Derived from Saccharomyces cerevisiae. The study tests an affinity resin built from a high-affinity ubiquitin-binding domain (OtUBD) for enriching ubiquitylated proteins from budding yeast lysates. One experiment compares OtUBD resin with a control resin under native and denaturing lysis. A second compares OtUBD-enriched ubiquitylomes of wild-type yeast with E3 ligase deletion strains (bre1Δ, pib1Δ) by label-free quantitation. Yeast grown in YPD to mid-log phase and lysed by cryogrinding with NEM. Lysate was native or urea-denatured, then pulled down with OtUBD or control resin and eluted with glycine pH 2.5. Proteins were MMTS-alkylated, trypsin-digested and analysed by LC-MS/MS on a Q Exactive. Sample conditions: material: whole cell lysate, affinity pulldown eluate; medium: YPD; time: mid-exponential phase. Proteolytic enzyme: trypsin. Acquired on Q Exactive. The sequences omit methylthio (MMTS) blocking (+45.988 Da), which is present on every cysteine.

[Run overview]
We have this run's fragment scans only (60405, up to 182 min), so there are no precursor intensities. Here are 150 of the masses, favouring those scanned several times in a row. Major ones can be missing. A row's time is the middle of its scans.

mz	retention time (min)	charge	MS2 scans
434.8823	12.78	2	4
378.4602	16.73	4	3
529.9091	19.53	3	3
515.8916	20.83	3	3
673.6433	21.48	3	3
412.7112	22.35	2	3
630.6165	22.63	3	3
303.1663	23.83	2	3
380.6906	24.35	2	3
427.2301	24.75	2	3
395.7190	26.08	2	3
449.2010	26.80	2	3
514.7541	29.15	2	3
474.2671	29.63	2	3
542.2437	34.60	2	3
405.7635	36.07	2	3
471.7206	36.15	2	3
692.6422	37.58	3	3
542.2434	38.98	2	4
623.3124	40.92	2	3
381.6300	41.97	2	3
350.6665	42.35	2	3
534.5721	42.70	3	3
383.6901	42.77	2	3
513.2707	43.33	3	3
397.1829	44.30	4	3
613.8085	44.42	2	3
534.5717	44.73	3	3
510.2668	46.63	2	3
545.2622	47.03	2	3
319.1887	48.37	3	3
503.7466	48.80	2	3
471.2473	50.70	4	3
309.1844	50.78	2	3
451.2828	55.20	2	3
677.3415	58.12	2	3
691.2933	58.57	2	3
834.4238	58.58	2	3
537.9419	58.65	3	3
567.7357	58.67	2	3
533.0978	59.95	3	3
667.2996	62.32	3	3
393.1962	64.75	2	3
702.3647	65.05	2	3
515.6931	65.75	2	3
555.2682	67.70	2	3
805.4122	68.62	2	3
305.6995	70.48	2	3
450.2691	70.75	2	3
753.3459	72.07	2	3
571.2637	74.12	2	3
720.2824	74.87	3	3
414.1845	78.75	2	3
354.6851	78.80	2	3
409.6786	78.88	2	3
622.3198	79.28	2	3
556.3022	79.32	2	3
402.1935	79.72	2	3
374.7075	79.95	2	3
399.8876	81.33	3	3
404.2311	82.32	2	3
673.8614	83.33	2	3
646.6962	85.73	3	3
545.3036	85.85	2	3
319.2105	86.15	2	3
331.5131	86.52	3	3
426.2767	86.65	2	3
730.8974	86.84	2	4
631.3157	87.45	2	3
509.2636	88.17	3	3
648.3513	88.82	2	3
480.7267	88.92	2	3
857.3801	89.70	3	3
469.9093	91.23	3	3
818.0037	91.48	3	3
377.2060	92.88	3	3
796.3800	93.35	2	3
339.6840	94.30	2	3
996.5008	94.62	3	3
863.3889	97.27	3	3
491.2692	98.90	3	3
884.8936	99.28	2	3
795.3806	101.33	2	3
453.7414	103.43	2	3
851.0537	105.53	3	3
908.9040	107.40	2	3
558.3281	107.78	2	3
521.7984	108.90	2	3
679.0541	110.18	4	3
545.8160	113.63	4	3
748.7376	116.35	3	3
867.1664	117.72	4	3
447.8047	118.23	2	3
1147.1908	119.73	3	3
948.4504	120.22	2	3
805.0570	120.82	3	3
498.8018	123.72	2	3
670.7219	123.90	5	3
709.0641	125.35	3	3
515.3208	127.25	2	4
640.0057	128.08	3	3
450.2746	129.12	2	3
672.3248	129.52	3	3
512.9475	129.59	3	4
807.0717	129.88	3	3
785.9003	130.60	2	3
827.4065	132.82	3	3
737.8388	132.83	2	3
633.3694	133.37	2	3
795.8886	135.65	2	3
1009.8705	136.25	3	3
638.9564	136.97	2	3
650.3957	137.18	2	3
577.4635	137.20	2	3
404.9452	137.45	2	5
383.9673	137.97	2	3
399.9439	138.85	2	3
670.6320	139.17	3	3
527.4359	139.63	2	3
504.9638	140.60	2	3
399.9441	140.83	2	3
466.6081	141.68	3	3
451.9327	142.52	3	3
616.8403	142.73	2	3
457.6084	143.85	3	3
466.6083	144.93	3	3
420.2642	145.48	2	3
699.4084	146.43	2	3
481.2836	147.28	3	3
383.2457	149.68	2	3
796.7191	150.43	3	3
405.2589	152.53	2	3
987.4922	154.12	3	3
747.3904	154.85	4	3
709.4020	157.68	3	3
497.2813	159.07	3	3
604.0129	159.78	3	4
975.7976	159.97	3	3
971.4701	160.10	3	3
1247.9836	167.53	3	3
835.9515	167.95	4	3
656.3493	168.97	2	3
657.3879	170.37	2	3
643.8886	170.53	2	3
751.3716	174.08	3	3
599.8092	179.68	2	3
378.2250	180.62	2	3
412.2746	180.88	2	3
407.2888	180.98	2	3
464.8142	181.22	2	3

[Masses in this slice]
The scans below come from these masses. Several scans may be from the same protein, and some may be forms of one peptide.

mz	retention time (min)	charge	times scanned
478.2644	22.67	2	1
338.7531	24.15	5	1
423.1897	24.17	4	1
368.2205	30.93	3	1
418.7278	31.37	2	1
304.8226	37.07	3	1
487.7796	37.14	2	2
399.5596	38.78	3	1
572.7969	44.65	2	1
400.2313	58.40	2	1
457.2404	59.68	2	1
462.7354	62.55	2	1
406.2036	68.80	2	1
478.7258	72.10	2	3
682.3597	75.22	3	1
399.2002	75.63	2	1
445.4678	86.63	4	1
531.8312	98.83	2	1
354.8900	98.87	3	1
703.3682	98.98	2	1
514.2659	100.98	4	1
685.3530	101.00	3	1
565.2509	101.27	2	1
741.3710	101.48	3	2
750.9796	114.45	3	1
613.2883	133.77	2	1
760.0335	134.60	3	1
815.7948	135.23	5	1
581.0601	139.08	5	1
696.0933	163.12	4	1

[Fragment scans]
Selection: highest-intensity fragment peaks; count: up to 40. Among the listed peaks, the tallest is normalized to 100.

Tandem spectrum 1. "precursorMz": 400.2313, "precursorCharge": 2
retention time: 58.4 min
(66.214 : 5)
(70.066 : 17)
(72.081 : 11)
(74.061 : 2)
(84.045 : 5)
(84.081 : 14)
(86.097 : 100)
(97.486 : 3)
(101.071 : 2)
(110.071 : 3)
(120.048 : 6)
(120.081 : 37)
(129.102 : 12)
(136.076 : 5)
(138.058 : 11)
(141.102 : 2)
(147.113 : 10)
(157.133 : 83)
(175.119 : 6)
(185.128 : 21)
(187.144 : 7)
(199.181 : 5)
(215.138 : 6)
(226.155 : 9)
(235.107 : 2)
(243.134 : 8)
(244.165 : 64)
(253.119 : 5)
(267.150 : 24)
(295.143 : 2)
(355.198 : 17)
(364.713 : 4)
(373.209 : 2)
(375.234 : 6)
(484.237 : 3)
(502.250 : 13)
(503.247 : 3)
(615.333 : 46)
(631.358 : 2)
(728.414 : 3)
Interpretation: ALLEEPK
ID confidence: secure
Protein: Protein transport protein SEC23 (SEC23, P15303)
Assignments:
y1 147.113
y2 244.165
y3 373.209
y4 502.250
y5 615.333
y6 728.414
y6++ 364.713
b2 185.128
y1-H2O 129.102
y2-H2O 226.155
y3-H2O 355.198
y4-H2O 484.237
a2 157.133
int(LE-CO) 215.138
int(LE) 243.134
imm(P) 70.066
imm(E-H2O) 84.045
imm(K-NH3) 84.081
imm(L/I) 86.097

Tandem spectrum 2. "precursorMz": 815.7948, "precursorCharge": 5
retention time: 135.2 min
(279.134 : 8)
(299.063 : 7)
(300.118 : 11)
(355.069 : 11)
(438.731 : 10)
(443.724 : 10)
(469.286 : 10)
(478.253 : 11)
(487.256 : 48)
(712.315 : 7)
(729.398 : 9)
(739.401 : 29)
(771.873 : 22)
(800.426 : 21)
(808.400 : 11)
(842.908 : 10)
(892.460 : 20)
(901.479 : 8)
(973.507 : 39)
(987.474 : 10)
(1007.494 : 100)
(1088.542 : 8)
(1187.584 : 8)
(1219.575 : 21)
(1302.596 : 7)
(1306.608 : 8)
Interpretation: AQIRPYYDPDSFNAGYSAVFKPDEGVVDPHGYTIASK
ID confidence: probable
Protein: Mitochondrial fusion and transport protein UGO1 (UGO1, Q03327)
Assignments:
y7 739.401
y8++ 438.731
y9 973.507
y9++ 487.256
y10 1088.542
y11 1187.584
y16++ 842.908
b4 469.286
b6 729.398
b7 892.460
b8 1007.494
b10 1219.575
b11 1306.608
y9-H2O++ 478.253
int(PDS) 300.118

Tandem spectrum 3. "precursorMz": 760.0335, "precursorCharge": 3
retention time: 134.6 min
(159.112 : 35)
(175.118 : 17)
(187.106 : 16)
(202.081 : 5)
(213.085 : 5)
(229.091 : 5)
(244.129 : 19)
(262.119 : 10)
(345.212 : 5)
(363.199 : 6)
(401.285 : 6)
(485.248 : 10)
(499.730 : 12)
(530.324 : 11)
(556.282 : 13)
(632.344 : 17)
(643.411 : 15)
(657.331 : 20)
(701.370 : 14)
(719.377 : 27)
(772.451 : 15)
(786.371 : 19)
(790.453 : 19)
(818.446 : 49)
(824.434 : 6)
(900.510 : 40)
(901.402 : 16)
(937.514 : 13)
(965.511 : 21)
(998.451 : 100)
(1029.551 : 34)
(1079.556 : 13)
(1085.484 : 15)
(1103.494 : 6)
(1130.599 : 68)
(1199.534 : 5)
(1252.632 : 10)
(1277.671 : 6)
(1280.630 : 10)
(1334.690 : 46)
Interpretation: RSQFLSVFNNSPDETAFYR
ID confidence: secure
Protein: Protein transport protein SEC23 (SEC23, P15303)
Assignments:
y1 175.118
y3 485.248
y4 556.282
y5 657.331
y6 786.371
y7 901.402
y8 998.451
y8++ 499.730
y9 1085.484
y10 1199.534
b5 632.344
b6 719.377
b7 818.446
b8 965.511
b9 1079.556
b11 1280.630
b6-H2O 701.370
a7 790.453
a8 937.514
a11 1252.632
int(SV-CO) 159.112
int(SV) 187.106
int(NS) 202.081
int(PD) 213.085
int(NN) 229.091
int(FN) 262.119

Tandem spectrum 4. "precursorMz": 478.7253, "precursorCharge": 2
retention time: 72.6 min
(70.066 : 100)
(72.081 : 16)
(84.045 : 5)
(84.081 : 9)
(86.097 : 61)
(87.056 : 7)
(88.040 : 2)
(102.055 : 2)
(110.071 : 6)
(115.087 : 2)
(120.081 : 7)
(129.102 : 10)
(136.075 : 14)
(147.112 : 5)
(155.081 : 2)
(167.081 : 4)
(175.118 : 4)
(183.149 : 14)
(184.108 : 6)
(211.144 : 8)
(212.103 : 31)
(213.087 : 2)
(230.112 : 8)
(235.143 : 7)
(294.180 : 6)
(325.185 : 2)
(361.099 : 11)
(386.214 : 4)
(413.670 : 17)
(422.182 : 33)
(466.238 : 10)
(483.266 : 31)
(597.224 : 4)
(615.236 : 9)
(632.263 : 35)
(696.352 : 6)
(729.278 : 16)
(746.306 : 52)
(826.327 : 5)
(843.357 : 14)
Interpretation: none found

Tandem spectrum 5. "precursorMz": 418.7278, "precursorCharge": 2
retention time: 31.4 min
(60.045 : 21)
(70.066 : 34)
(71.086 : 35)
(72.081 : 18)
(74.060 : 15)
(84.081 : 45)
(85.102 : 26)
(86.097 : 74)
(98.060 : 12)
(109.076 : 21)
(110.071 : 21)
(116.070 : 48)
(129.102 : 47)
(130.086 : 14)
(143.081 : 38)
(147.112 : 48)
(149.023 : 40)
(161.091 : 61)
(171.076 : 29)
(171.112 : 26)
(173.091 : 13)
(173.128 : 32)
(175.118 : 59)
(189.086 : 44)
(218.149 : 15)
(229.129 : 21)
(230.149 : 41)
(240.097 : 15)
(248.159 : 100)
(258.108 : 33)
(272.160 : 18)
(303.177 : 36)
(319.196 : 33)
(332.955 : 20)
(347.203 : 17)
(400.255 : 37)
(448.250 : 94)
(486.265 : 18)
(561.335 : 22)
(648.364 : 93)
Interpretation: STSITTAR
ID confidence: secure
Protein: DNA polymerase epsilon catalytic subunit A (POL2, P21951)
Assignments:
y1 175.118
y3 347.203
y4 448.250
y5 561.335
y6 648.364
b2 189.086
y2-NH3 229.129
b2-H2O 171.076
b3-H2O 258.108
a1 60.045
a2 161.091
imm(T) 74.060
imm(L/I) 86.097

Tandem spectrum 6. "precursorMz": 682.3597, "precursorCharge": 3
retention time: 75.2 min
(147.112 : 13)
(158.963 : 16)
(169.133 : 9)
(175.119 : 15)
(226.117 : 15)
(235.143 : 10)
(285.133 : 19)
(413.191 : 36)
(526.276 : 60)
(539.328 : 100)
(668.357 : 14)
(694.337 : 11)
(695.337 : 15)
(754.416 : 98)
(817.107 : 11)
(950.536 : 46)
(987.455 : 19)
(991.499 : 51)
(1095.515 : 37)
Interpretation: FHQIPSSPSNPVSQPAPVR
ID confidence: probable
Protein: Suppressor of mar1-1 protein (SUM1, P46676)
Assignments:
y1 175.119
y5 539.328
y7 754.416
y9 950.536
y13++ 668.357
b2 285.133
b3 413.191
b4 526.276
b10 1095.515
int(QP) 226.117

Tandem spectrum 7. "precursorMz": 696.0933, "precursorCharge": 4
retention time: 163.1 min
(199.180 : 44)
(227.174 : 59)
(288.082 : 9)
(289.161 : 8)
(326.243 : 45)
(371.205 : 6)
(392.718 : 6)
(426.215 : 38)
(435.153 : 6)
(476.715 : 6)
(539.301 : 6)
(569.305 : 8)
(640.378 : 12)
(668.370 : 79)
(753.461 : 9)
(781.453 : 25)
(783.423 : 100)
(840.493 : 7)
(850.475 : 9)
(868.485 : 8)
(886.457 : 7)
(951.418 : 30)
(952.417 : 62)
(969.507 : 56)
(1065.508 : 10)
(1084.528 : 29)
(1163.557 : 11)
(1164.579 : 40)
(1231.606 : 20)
Interpretation: DVRPTVISTFN[Deamidated]GDFFDWPFIHNR
ID confidence: uncertain
Not ruled out: DVRPTVISTFNGDFFDWPFIHNR picked at isotope +1 [outside chance]
Protein: DNA polymerase epsilon catalytic subunit A (POL2, P21951)
Assignments for the first candidate:
y2 289.161
y3 426.215
y4 539.301
y6 783.423
y7 969.507
y8 1084.528
y9 1231.606
b3 371.205
b5 569.305
b6 668.370
b7 781.453
b8 868.485
b8-H2O 850.475
a6 640.378
a7 753.461
a8 840.493
int(N[Deamidated]GD) 288.082
int(FN[Deamidated]GD) 435.153

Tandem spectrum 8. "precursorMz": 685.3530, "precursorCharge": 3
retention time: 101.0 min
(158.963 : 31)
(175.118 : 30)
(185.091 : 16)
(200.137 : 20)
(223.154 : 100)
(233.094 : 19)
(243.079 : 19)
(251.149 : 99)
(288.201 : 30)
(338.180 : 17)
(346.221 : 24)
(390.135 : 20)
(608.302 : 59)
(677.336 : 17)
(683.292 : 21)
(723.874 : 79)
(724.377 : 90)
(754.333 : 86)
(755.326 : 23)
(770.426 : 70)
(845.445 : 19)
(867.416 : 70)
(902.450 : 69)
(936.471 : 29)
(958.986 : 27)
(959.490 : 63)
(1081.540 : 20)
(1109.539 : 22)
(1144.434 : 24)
Interpretation: HLIEDIREYDVPYHVR
ID confidence: probable
Protein: DNA polymerase epsilon catalytic subunit A (POL2, P21951)
Assignments:
y1 175.118
y6 770.426
y11++ 723.874
y14++ 902.450
y15++ 958.986
b2 251.149
b5 608.302
b3-H2O 346.221
a2 223.154
y11++ iso1 724.377

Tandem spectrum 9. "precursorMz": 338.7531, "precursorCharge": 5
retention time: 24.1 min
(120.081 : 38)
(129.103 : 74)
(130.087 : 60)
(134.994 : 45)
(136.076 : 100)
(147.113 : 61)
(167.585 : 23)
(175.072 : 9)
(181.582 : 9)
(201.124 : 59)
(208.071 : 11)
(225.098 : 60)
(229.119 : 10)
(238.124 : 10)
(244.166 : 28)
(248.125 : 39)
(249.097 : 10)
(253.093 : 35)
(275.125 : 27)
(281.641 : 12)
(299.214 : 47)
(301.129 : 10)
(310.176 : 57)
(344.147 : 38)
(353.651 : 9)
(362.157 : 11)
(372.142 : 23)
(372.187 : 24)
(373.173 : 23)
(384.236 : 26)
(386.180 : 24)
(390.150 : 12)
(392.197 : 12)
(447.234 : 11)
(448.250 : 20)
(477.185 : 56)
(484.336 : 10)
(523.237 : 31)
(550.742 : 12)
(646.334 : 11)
Interpretation: SHHDIDSDHAQHYK
ID confidence: secure
Protein: Protein transport protein SEC23 (SEC23, P15303)
Assignments:
y1 147.113
y2 310.176
y3 447.234
y5 646.334
y6++ 392.197
y9++ 550.742
b2 225.098
b3 362.157
b3++ 181.582
b4 477.185
y1-H2O 129.103
y1-NH3 130.087
b3-H2O 344.147
int(DI-CO) 201.124
int(DI) 229.119
int(HD) 253.093
int(HH) 275.125
int(HY) 301.129
int(HHD) 390.150
imm(Y) 136.076

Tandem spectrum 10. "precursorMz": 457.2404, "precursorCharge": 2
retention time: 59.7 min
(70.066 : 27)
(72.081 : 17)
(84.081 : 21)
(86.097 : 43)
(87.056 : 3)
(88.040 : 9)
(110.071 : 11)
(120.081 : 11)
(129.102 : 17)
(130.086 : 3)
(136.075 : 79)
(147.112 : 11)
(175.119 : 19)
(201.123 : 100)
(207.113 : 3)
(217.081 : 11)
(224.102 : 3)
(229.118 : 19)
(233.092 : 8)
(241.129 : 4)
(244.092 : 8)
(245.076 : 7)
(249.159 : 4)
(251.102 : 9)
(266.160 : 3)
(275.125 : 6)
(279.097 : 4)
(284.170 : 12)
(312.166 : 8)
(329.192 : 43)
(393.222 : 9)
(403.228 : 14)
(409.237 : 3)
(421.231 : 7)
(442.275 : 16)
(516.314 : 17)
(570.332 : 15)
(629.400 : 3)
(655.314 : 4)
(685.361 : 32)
Interpretation: DIDQIPGR
ID confidence: secure
Protein: DNA polymerase epsilon catalytic subunit A (POL2, P21951)
Assignments:
y1 175.119
y3 329.192
y4 442.275
y5 570.332
y6 685.361
b2 229.118
y3-NH3 312.166
a1 88.040
a2 201.123
int(DQ) 244.092
imm(P) 70.066
imm(L/I) 86.097

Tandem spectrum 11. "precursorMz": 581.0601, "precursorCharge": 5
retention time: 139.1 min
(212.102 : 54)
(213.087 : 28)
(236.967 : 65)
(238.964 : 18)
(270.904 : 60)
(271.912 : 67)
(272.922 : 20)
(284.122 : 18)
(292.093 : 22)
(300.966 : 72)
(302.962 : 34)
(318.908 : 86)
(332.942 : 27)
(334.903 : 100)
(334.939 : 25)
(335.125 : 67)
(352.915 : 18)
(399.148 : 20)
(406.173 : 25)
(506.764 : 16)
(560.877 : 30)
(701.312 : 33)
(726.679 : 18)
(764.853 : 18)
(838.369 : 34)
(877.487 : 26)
Interpretation: NPNPADDPDFYKHFYELHDYFEK
ID confidence: uncertain
Protein: Carboxypeptidase S (CPS1, P27614), if the peptide is right
Assignments:
y5 701.312
y6 838.369
y16+++ 726.679
b2 212.102
b4-NH3 406.173

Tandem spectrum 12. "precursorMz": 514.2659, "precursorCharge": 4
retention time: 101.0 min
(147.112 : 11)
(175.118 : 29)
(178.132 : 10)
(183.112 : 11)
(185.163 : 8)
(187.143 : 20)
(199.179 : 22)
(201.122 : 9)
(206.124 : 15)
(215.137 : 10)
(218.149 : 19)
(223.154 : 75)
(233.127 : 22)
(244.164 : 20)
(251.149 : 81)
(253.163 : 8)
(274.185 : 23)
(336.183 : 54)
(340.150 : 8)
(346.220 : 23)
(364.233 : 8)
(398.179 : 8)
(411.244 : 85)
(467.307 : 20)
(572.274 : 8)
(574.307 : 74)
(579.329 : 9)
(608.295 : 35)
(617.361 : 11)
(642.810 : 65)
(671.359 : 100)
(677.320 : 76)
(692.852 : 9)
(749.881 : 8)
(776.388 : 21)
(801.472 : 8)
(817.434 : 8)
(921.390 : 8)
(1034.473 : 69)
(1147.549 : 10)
Same neutral mass as scan 8, at another charge and at about the same time. Shared peaks include scan 8's b2, b5 and y1.
Interpretation: HLIEDIREYDVPYHVR
ID confidence: secure
Protein: DNA polymerase epsilon catalytic subunit A (POL2, P21951)
Assignments:
y1 175.118
y2 274.185
y3 411.244
y3++ 206.124
y4 574.307
y5 671.359
y5++ 336.183
b2 251.149
b3 364.233
b5 608.295
b10++ 642.810
b3-H2O 346.220
a2 223.154
int(PYH) 398.179

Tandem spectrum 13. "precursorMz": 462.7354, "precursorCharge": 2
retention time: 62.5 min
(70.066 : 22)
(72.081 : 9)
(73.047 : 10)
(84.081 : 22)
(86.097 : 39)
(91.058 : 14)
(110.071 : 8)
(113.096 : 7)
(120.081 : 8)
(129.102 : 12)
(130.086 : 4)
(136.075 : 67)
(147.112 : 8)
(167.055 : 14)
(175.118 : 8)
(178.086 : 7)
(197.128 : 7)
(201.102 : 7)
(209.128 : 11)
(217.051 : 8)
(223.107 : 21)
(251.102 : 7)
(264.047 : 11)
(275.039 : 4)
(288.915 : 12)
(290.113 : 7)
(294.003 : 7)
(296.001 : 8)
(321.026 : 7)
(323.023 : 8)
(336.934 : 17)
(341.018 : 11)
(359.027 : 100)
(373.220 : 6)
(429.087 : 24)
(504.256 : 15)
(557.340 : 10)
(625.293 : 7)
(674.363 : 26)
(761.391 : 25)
Interpretation: YSGLMTPR
ID confidence: secure
Protein: Deadenylation-dependent mRNA-decapping factor PAT1 (PAT1, P25644)
Assignments:
y1 175.118
y3 373.220
y4 504.256
y6 674.363
y7 761.391
b2 251.102
b3-H2O 290.113
a2 223.107
imm(P) 70.066
imm(L/I) 86.097
imm(Y) 136.075

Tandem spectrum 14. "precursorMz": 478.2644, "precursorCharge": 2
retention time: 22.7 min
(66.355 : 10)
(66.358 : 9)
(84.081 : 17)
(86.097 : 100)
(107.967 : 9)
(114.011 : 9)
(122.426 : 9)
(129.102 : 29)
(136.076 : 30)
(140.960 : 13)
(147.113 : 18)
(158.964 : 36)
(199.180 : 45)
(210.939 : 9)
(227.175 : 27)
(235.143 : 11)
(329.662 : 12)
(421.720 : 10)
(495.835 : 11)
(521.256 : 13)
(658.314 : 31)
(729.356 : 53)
Interpretation: IIAHGESTK
ID confidence: secure
Protein: Protein ECM25 (ECM25, P32525)
Assignments:
y1 147.113
y5 521.256
y6 658.314
y6++ 329.662
y7 729.356
y8++ 421.720
b2 227.175
y1-H2O 129.102
a2 199.180
imm(K-NH3) 84.081
imm(L/I) 86.097

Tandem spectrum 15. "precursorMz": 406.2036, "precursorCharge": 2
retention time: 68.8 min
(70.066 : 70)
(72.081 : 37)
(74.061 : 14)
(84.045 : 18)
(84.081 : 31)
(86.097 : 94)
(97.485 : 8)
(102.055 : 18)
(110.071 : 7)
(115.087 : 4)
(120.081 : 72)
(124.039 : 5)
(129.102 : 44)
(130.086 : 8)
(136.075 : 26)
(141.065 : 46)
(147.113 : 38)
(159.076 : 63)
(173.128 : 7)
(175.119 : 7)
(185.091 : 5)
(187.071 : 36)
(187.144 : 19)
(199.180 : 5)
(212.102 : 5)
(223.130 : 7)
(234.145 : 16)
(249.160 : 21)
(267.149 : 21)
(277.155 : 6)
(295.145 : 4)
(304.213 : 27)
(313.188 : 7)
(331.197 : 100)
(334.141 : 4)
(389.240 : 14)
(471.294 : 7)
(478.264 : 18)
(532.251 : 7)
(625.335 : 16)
Interpretation: GEFFPSK
ID confidence: secure
Protein: DNA polymerase epsilon catalytic subunit A (POL2, P21951)
Assignments:
y1 147.113
y2 234.145
y3 331.197
y4 478.264
y5 625.335
b2 187.071
b3 334.141
y1-H2O 129.102
y1-NH3 130.086
y3-H2O 313.188
a2 159.076
int(PS) 185.091
int(FF-CO) 267.149
int(FF) 295.145
imm(P) 70.066
imm(E-H2O) 84.045
imm(K-NH3) 84.081
imm(E) 102.055
imm(F) 120.081

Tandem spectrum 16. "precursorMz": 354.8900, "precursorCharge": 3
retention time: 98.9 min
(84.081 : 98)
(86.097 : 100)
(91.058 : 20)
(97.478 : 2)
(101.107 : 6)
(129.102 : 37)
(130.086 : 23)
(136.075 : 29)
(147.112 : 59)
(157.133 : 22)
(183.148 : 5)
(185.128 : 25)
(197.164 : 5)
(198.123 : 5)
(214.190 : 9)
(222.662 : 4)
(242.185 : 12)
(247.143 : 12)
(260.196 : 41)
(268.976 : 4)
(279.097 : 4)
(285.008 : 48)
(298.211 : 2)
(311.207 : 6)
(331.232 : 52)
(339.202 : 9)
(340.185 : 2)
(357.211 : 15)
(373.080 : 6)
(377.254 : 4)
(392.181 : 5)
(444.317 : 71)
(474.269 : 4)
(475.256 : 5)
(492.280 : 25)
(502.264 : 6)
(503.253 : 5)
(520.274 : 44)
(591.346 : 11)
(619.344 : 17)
Interpretation: KLDYVLALK
ID confidence: secure
Protein: Small ribosomal subunit protein uS4A (RPS9A, O13516) (or a close relative)
Assignments:
y1 147.112
y2 260.196
y3 331.232
y4 444.317
y4++ 222.662
b2 242.185
b3 357.211
b4 520.274
b5 619.344
y1-H2O 129.102
y1-NH3 130.086
b3-H2O 339.202
b3-NH3 340.185
b4-H2O 502.264
b4-NH3 503.253
a1 101.107
a2 214.190
a4 492.280
a5 591.346
int(LA-CO) 157.133
int(LA) 185.128
int(DY) 279.097
int(LAL) 298.211
int(LDY) 392.181
imm(K-NH3) 84.081
imm(L/I) 86.097
imm(Y) 136.075

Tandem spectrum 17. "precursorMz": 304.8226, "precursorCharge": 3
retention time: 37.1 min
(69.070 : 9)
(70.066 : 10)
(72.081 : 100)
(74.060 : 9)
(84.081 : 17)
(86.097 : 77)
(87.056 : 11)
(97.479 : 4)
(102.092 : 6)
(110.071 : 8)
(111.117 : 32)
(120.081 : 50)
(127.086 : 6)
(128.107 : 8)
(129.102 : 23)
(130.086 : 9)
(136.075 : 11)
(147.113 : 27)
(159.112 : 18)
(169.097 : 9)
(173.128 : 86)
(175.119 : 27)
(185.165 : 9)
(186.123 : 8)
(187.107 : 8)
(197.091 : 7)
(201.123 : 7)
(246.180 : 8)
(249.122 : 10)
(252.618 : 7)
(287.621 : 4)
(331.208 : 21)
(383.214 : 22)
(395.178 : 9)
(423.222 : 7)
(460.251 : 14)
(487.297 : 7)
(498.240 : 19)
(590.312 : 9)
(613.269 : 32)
Interpretation: SIVDDAHR
ID confidence: secure
Protein: Mitochondrial inner membrane m-AAA protease component YTA10 (AFG3, P39925)
Assignments:
y1 175.119
y3 383.214
y4 498.240
y5 613.269
b2 201.123
a2 173.128
imm(V) 72.081
imm(L/I) 86.097
imm(H) 110.071

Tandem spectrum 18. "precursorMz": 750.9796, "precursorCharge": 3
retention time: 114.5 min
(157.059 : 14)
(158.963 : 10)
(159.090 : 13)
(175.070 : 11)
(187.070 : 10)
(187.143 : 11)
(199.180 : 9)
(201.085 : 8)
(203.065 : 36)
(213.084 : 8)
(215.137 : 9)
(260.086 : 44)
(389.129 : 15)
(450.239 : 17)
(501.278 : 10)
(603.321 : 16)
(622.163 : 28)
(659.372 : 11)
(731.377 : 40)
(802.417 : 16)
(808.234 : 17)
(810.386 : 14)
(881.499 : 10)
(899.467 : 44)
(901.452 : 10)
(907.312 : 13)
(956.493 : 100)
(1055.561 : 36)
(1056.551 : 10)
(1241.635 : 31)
Interpretation: NAARKAEASGEAADEADEADEE picked at isotope +2
ID confidence: outside chance
Not ruled out: N[Deamidated]AARKAEASGEAADEADEADEE picked at isotope +1 [outside chance]
Protein: Small ribosomal subunit protein uS4A (RPS9A, O13516), if the peptide is right
Assignments for the first candidate:
y8 907.312
b9 899.467
b9++ 450.239
b10 956.493

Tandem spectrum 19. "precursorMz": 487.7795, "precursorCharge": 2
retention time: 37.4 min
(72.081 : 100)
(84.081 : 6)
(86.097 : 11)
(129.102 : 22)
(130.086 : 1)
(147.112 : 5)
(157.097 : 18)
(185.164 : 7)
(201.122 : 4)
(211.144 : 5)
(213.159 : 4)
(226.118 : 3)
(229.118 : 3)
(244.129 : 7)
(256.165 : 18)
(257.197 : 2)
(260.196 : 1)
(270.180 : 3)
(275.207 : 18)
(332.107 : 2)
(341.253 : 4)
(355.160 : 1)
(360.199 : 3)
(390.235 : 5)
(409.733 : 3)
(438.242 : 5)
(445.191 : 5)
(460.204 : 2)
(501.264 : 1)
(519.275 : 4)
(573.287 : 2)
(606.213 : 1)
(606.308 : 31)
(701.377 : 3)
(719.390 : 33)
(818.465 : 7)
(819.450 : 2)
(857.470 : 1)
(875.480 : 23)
Interpretation: VGVLSEDKK
ID confidence: secure
Protein: Small ribosomal subunit protein uS4A (RPS9A, O13516) (or a close relative)
Assignments:
y1 147.112
y2 275.207
y3 390.235
y4 519.275
y5 606.308
y6 719.390
y6++ 360.199
y7 818.465
y7++ 409.733
y8 875.480
y8++ 438.242
b2 157.097
b3 256.165
y1-NH3 130.086
y2-H2O 257.197
y4-H2O 501.264
y6-H2O 701.377
y8-H2O 857.470
a2 129.102
int(VL-CO) 185.164
int(LS) 201.122
int(VL) 213.159
int(DK) 244.129
int(GVL) 270.180
int(SED) 332.107
int(LSED) 445.191
int(SEDK) 460.204
imm(V) 72.081
imm(K-NH3) 84.081
imm(L/I) 86.097

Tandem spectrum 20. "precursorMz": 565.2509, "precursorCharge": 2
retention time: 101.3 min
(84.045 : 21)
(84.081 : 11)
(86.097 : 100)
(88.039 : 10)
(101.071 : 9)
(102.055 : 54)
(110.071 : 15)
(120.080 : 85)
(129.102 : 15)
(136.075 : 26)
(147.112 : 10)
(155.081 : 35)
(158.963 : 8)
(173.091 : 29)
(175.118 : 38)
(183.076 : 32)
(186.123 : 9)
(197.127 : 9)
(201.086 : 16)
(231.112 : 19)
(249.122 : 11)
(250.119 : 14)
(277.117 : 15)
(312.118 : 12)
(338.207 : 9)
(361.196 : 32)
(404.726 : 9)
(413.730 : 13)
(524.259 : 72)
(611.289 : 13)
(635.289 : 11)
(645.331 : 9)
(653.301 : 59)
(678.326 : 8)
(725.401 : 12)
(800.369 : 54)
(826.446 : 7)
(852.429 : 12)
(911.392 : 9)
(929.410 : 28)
Interpretation: EAEFEYWR
ID confidence: secure
Protein: ULP1-interacting protein 3 (UIP3, P39547)
Assignments:
y1 175.118
y2 361.196
y3 524.259
y4 653.301
y5 800.369
y6 929.410
b2 201.086
y4-H2O 635.289
y6-H2O 911.392
b2-H2O 183.076
b3-H2O 312.118
a1 102.055
a2 173.091
int(EF-CO) 249.122
int(EF) 277.117
imm(E-H2O) 84.045
imm(F) 120.080
imm(Y) 136.075

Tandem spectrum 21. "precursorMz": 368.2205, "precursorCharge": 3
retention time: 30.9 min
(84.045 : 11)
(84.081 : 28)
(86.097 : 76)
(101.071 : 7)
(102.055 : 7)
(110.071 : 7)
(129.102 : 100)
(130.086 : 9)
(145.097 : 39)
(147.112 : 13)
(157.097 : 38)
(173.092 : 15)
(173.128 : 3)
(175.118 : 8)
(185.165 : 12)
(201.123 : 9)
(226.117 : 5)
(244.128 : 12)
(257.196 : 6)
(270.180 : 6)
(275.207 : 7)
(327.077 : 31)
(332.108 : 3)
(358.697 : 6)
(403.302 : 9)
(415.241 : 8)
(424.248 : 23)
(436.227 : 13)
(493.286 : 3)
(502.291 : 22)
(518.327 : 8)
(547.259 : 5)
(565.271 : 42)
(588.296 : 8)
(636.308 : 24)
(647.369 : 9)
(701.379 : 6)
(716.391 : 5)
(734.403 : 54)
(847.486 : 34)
Relative to scan 19, this peptide measures about 128.10 Da heavier. The peaks in common include that scan's b2, y1 and y2. Shifted by that mass, divided by the ion's charge: that scan's y3 to 518.327 (y4 here), y4 to 647.369 (y5 here), y5 to 734.403 (y6 here), y6 to 847.486 (y7 here), y6++ to 424.248 (y7++ here).
Interpretation: VGVLSEDKKK
ID confidence: secure
Protein: Small ribosomal subunit protein uS4A (RPS9A, O13516) (or a close relative)
Assignments:
y1 147.112
y2 275.207
y3 403.302
y4 518.327
y5 647.369
y6 734.403
y7 847.486
y7++ 424.248
y9++ 502.291
b2 157.097
y1-NH3 130.086
y2-H2O 257.196
y6-H2O 716.391
y6-H2O++ 358.697
y7-H2O++ 415.241
y9-H2O++ 493.286
a2 129.102
int(LS-CO) 173.128
int(LS) 201.123
int(DK) 244.128
int(GVL) 270.180
int(SED) 332.108
imm(E-H2O) 84.045
imm(K-NH3) 84.081
imm(L/I) 86.097
imm(E) 102.055

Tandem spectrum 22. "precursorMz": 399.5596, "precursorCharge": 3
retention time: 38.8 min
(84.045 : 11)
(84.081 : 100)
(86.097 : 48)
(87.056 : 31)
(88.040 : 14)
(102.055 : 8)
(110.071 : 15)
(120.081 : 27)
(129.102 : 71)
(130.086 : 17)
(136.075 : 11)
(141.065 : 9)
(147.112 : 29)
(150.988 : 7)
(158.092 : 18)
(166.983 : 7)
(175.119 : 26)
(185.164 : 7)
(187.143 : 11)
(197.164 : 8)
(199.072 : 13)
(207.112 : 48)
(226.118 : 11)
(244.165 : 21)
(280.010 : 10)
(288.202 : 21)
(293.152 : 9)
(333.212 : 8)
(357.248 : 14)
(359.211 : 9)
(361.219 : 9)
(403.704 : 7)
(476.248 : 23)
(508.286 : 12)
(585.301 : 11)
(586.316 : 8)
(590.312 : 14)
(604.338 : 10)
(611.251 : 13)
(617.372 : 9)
Interpretation: KIEHVTDLNK
ID confidence: probable
Protein: Zinc-dependent endopolyphosphatase (PPN2, P40152)
Assignments:
y1 147.112
y5 590.312
b4 508.286
y1-H2O 129.102
y1-NH3 130.086
b7-NH3++ 403.704
imm(E-H2O) 84.045
imm(K-NH3) 84.081
imm(L/I) 86.097
imm(N) 87.056
imm(D) 88.040
imm(E) 102.055
imm(H) 110.071

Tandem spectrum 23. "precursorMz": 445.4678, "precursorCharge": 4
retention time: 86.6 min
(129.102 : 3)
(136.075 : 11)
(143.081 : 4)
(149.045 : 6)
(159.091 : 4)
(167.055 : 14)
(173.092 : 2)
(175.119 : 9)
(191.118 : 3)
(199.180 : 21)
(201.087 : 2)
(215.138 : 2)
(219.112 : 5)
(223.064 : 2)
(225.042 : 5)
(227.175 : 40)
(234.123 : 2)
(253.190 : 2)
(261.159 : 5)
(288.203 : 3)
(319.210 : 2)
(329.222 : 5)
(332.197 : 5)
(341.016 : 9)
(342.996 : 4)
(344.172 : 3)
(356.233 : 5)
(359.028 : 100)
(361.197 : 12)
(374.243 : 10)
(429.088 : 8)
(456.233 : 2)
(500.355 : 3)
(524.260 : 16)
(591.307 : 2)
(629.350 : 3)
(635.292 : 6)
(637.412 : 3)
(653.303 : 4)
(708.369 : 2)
Against scan 20, the neutral mass is about 649.35 Da heavier. Recurring here: that scan's y1, y2, y3 and y4.
Interpretation: AAEIHKEAEFEYWR
ID confidence: probable
Protein: ULP1-interacting protein 3 (UIP3, P39547)
Assignments:
y1 175.119
y2 361.197
y3 524.260
y4 653.303
b2 143.081
y2-NH3 344.172
y4-H2O 635.292
imm(Y) 136.075
imm(W) 159.091

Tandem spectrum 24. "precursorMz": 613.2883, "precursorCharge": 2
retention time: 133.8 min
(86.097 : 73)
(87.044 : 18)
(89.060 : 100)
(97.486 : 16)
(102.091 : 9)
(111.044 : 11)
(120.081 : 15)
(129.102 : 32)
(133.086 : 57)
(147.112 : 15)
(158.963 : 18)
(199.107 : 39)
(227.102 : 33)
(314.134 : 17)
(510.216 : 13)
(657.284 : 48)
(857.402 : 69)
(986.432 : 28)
Interpretation: AAPESIFSCVR
ID confidence: probable
Protein: DNA polymerase epsilon catalytic subunit A (POL2, P21951)
Assignments:
y4 510.216
y5 657.284
y7 857.402
y8 986.432
int(PE-CO) 199.107
int(PE) 227.102
int(PES) 314.134
imm(L/I) 86.097
imm(F) 120.081

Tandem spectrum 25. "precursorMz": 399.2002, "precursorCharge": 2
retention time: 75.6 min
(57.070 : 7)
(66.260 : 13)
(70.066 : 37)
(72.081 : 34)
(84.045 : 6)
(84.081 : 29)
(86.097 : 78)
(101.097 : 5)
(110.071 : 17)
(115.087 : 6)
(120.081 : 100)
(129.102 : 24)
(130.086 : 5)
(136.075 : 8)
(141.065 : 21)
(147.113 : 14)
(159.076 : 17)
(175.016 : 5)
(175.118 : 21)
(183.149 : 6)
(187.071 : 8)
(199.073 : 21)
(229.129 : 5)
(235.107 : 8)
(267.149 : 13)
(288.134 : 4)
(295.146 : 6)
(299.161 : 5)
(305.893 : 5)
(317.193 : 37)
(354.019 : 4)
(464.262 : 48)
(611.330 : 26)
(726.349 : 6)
Interpretation: ADFFAAR
ID confidence: secure
Protein: Vacuolar segregation protein 7 (VAC7, P53950)
Assignments:
y1 175.118
y3 317.193
y4 464.262
y5 611.330
y6 726.349
b2 187.071
y2-NH3 229.129
a2 159.076
int(FF-CO) 267.149
int(FF) 295.146
imm(F) 120.081

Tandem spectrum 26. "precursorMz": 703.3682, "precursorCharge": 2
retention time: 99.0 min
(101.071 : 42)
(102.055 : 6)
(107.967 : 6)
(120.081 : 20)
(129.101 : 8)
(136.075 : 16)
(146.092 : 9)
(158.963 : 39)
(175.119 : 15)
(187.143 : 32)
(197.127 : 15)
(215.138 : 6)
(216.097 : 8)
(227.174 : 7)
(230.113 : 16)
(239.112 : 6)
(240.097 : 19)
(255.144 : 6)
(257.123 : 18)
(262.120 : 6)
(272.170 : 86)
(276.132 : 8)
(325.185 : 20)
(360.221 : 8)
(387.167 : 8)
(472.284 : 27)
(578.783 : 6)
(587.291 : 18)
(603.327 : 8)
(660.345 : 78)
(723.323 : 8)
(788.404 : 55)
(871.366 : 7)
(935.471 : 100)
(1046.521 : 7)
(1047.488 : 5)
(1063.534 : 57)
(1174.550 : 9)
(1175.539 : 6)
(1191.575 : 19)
Interpretation: LTQQFQGMSIPR
ID confidence: secure
Protein: GPI transamidase component GPI17 (GPI17, Q04080)
Assignments:
y1 175.119
y2 272.170
y4 472.284
y5 603.327
y6 660.345
y7 788.404
y8 935.471
y9 1063.534
y10 1191.575
b2 215.138
y2-NH3 255.144
y10-NH3 1174.550
y10-H2O++ 587.291
b2-H2O 197.127
b3-H2O 325.185
a2 187.143
int(TQ) 230.113
int(QQ) 257.123
int(QF) 276.132
imm(Q) 101.071
imm(F) 120.081

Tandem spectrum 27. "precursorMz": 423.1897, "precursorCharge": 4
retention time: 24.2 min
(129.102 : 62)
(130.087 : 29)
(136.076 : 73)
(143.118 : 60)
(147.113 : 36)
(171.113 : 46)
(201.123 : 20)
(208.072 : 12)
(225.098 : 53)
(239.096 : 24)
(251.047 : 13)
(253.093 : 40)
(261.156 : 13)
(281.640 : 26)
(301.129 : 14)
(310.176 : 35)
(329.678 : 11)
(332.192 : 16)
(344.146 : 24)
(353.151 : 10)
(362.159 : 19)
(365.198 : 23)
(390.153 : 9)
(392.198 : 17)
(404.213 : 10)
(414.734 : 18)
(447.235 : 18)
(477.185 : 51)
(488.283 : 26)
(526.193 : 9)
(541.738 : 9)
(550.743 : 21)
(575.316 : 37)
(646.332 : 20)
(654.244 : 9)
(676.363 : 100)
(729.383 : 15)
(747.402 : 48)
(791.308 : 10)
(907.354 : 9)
Same neutral mass as scan 9, at another charge and at about the same time. The peaks in common include that scan's b3, b4, y1, y2, y3, y5, y6++ and y9++.
Interpretation: SHHDIDSDHAQHYK
ID confidence: secure
Protein: Protein transport protein SEC23 (SEC23, P15303)
Assignments:
y1 147.113
y2 310.176
y3 447.235
y5 646.332
y6++ 392.198
y9++ 550.743
b2 225.098
b3 362.159
b4 477.185
b4++ 239.096
b6++ 353.151
b8 907.354
y1-H2O 129.102
y1-NH3 130.087
y9-H2O++ 541.738
b3-H2O 344.146
int(HD) 253.093
int(HY) 301.129
int(HHD) 390.153
imm(Y) 136.076
Likely also present: VATSGVANK, charge 2, m/z 423.74; its peaks: b2 171.113, y2 261.156, y3 332.192, y5 488.283, y6 575.316, y7 676.363, y8 747.402

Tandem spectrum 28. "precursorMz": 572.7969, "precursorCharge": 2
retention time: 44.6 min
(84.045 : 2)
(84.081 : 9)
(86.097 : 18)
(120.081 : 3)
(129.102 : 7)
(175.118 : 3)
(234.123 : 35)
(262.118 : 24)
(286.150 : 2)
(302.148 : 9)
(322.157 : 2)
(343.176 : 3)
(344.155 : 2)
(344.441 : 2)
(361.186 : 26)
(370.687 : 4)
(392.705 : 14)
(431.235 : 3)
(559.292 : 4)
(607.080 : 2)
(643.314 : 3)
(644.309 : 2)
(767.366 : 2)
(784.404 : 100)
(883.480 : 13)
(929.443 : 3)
Interpretation: NFVPQQQQR
ID confidence: secure
Protein: Endopolyphosphatase (PPN1, Q04119)
Assignments:
y1 175.118
y3 431.235
y4 559.292
y6 784.404
y6++ 392.705
y7 883.480
b2 262.118
b3 361.186
y2-NH3 286.150
b3-H2O 343.176
b3-NH3 344.155
a2 234.123
imm(Q-NH3) 84.045
imm(F) 120.081

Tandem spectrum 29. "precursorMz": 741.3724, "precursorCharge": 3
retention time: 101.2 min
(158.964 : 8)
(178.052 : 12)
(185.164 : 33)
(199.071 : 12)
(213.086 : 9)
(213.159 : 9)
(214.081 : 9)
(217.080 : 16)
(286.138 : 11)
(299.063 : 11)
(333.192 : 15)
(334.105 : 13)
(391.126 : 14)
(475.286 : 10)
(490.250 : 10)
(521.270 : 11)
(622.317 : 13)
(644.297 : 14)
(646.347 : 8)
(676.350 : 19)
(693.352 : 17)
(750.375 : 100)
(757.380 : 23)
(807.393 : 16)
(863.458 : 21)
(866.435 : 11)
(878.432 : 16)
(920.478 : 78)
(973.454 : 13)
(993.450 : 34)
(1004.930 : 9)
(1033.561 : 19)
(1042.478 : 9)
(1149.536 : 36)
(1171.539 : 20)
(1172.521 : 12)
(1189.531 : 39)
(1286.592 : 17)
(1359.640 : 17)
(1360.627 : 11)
Interpretation: KTDANNISESEIGIGATSTWK
ID confidence: secure
Protein: Protein transport protein SEC23 (SEC23, P15303)
Assignments:
y2 333.192
y4 521.270
y5 622.317
y6 693.352
y7 750.375
y8 863.458
y9 920.478
y10 1033.561
b6 644.297
b7 757.380
b9 973.454
b11 1189.531
b13 1359.640
b10-H2O 1042.478
int(TD-H2O) 199.071
int(TD) 217.080

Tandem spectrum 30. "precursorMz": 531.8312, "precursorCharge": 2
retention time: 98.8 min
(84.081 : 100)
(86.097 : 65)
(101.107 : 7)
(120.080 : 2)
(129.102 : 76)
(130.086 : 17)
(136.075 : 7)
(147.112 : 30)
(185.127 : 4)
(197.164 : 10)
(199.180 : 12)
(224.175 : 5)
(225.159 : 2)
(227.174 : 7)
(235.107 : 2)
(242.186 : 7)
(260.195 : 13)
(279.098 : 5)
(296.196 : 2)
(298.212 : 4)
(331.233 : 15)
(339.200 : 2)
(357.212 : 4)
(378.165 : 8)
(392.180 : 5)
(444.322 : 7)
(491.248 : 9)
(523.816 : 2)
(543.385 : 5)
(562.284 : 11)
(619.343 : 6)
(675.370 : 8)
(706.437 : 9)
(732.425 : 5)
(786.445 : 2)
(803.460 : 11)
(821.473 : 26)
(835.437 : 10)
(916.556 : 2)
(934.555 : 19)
Same neutral mass as scan 16, at another charge and at about the same time. Shared peaks include that scan's b2, b3, b5, y1, y2, y3 and y4.
Interpretation: KLDYVLALK
ID confidence: secure
Protein: Small ribosomal subunit protein uS4A (RPS9A, O13516) (or a close relative)
Assignments:
y1 147.112
y2 260.195
y3 331.233
y4 444.322
y5 543.385
y6 706.437
y7 821.473
y8 934.555
b2 242.186
b3 357.212
b5 619.343
b6 732.425
b7 803.460
b8 916.556
y1-H2O 129.102
y1-NH3 130.086
b2-H2O 224.175
b2-NH3 225.159
b3-H2O 339.200
b7-NH3 786.445
a1 101.107
int(LA) 185.127
int(DY) 279.098
int(LAL) 298.212
int(DYV) 378.165
int(LDY) 392.180
int(LDYV) 491.248
imm(K-NH3) 84.081
imm(L/I) 86.097
imm(Y) 136.075

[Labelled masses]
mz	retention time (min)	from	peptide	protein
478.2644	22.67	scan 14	IIAHGESTK	ECM25
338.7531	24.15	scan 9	SHHDIDSDHAQHYK	SEC23
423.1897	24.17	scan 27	SHHDIDSDHAQHYK	SEC23
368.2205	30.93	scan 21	VGVLSEDKKK	RPS9A (or a close relative)
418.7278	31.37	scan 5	STSITTAR	POL2
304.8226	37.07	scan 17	SIVDDAHR	AFG3
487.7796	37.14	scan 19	VGVLSEDKK	RPS9A (or a close relative)
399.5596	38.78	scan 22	KIEHVTDLNK	PPN2
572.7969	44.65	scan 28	NFVPQQQQR	PPN1
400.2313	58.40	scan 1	ALLEEPK	SEC23
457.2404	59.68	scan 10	DIDQIPGR	POL2
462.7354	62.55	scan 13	YSGLMTPR	PAT1
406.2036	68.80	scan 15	GEFFPSK	POL2
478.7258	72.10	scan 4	unassigned	-
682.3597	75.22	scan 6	FHQIPSSPSNPVSQPAPVR	SUM1
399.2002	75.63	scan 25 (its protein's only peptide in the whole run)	ADFFAAR	VAC7 (rests on one peptide)
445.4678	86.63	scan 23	AAEIHKEAEFEYWR	UIP3
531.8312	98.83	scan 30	KLDYVLALK	RPS9A (or a close relative)
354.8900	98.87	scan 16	KLDYVLALK	RPS9A (or a close relative)
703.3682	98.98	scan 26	LTQQFQGMSIPR	GPI17
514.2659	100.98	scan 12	HLIEDIREYDVPYHVR	POL2
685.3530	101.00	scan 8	HLIEDIREYDVPYHVR	POL2
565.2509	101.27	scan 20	EAEFEYWR	UIP3
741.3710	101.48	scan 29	KTDANNISESEIGIGATSTWK	SEC23
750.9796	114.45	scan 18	NAARKAEASGEAADEADEADEE picked at isotope +2 (only a guess)	RPS9A, if the peptide is right
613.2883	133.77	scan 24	AAPESIFSCVR	POL2
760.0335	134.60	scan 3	RSQFLSVFNNSPDETAFYR	SEC23
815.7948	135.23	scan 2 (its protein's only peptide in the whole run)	AQIRPYYDPDSFNAGYSAVFKPDEGVVDPHGYTIASK	UGO1 (rests on one peptide)
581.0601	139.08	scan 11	NPNPADDPDFYKHFYELHDYFEK (uncertain)	CPS1, if the peptide is right
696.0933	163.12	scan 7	DVRPTVISTFN[Deamidated]GDFFDWPFIHNR (uncertain)	POL2

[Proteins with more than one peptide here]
- Scans 1, 3, 9, 27 and 29: 4 peptides of Protein transport protein SEC23 (SEC23, P15303). These scans cover residues 310-323, 426-446, 592-610 and 689-695 of its 768 residues.
- Scans 5, 7, 8, 10, 12, 15 and 24: 6 peptides of DNA polymerase epsilon catalytic subunit A (POL2, P21951). These scans cover residues 68-75, 237-252, 368-390, 687-693, 1064-1071 and 2122-2132 of its 2222 residues.
- Scans 16, 19, 21 and 30: 3 peptides of Small ribosomal subunit protein uS4A (RPS9A, O13516). These scans cover residues 83-100 of its 197 residues. Each could also come from a close relative. Scan 18 may belong here too.
- Scans 20 and 23: 2 peptides of ULP1-interacting protein 3 (UIP3, P39547). These scans cover residues 213-226 of its 235 residues.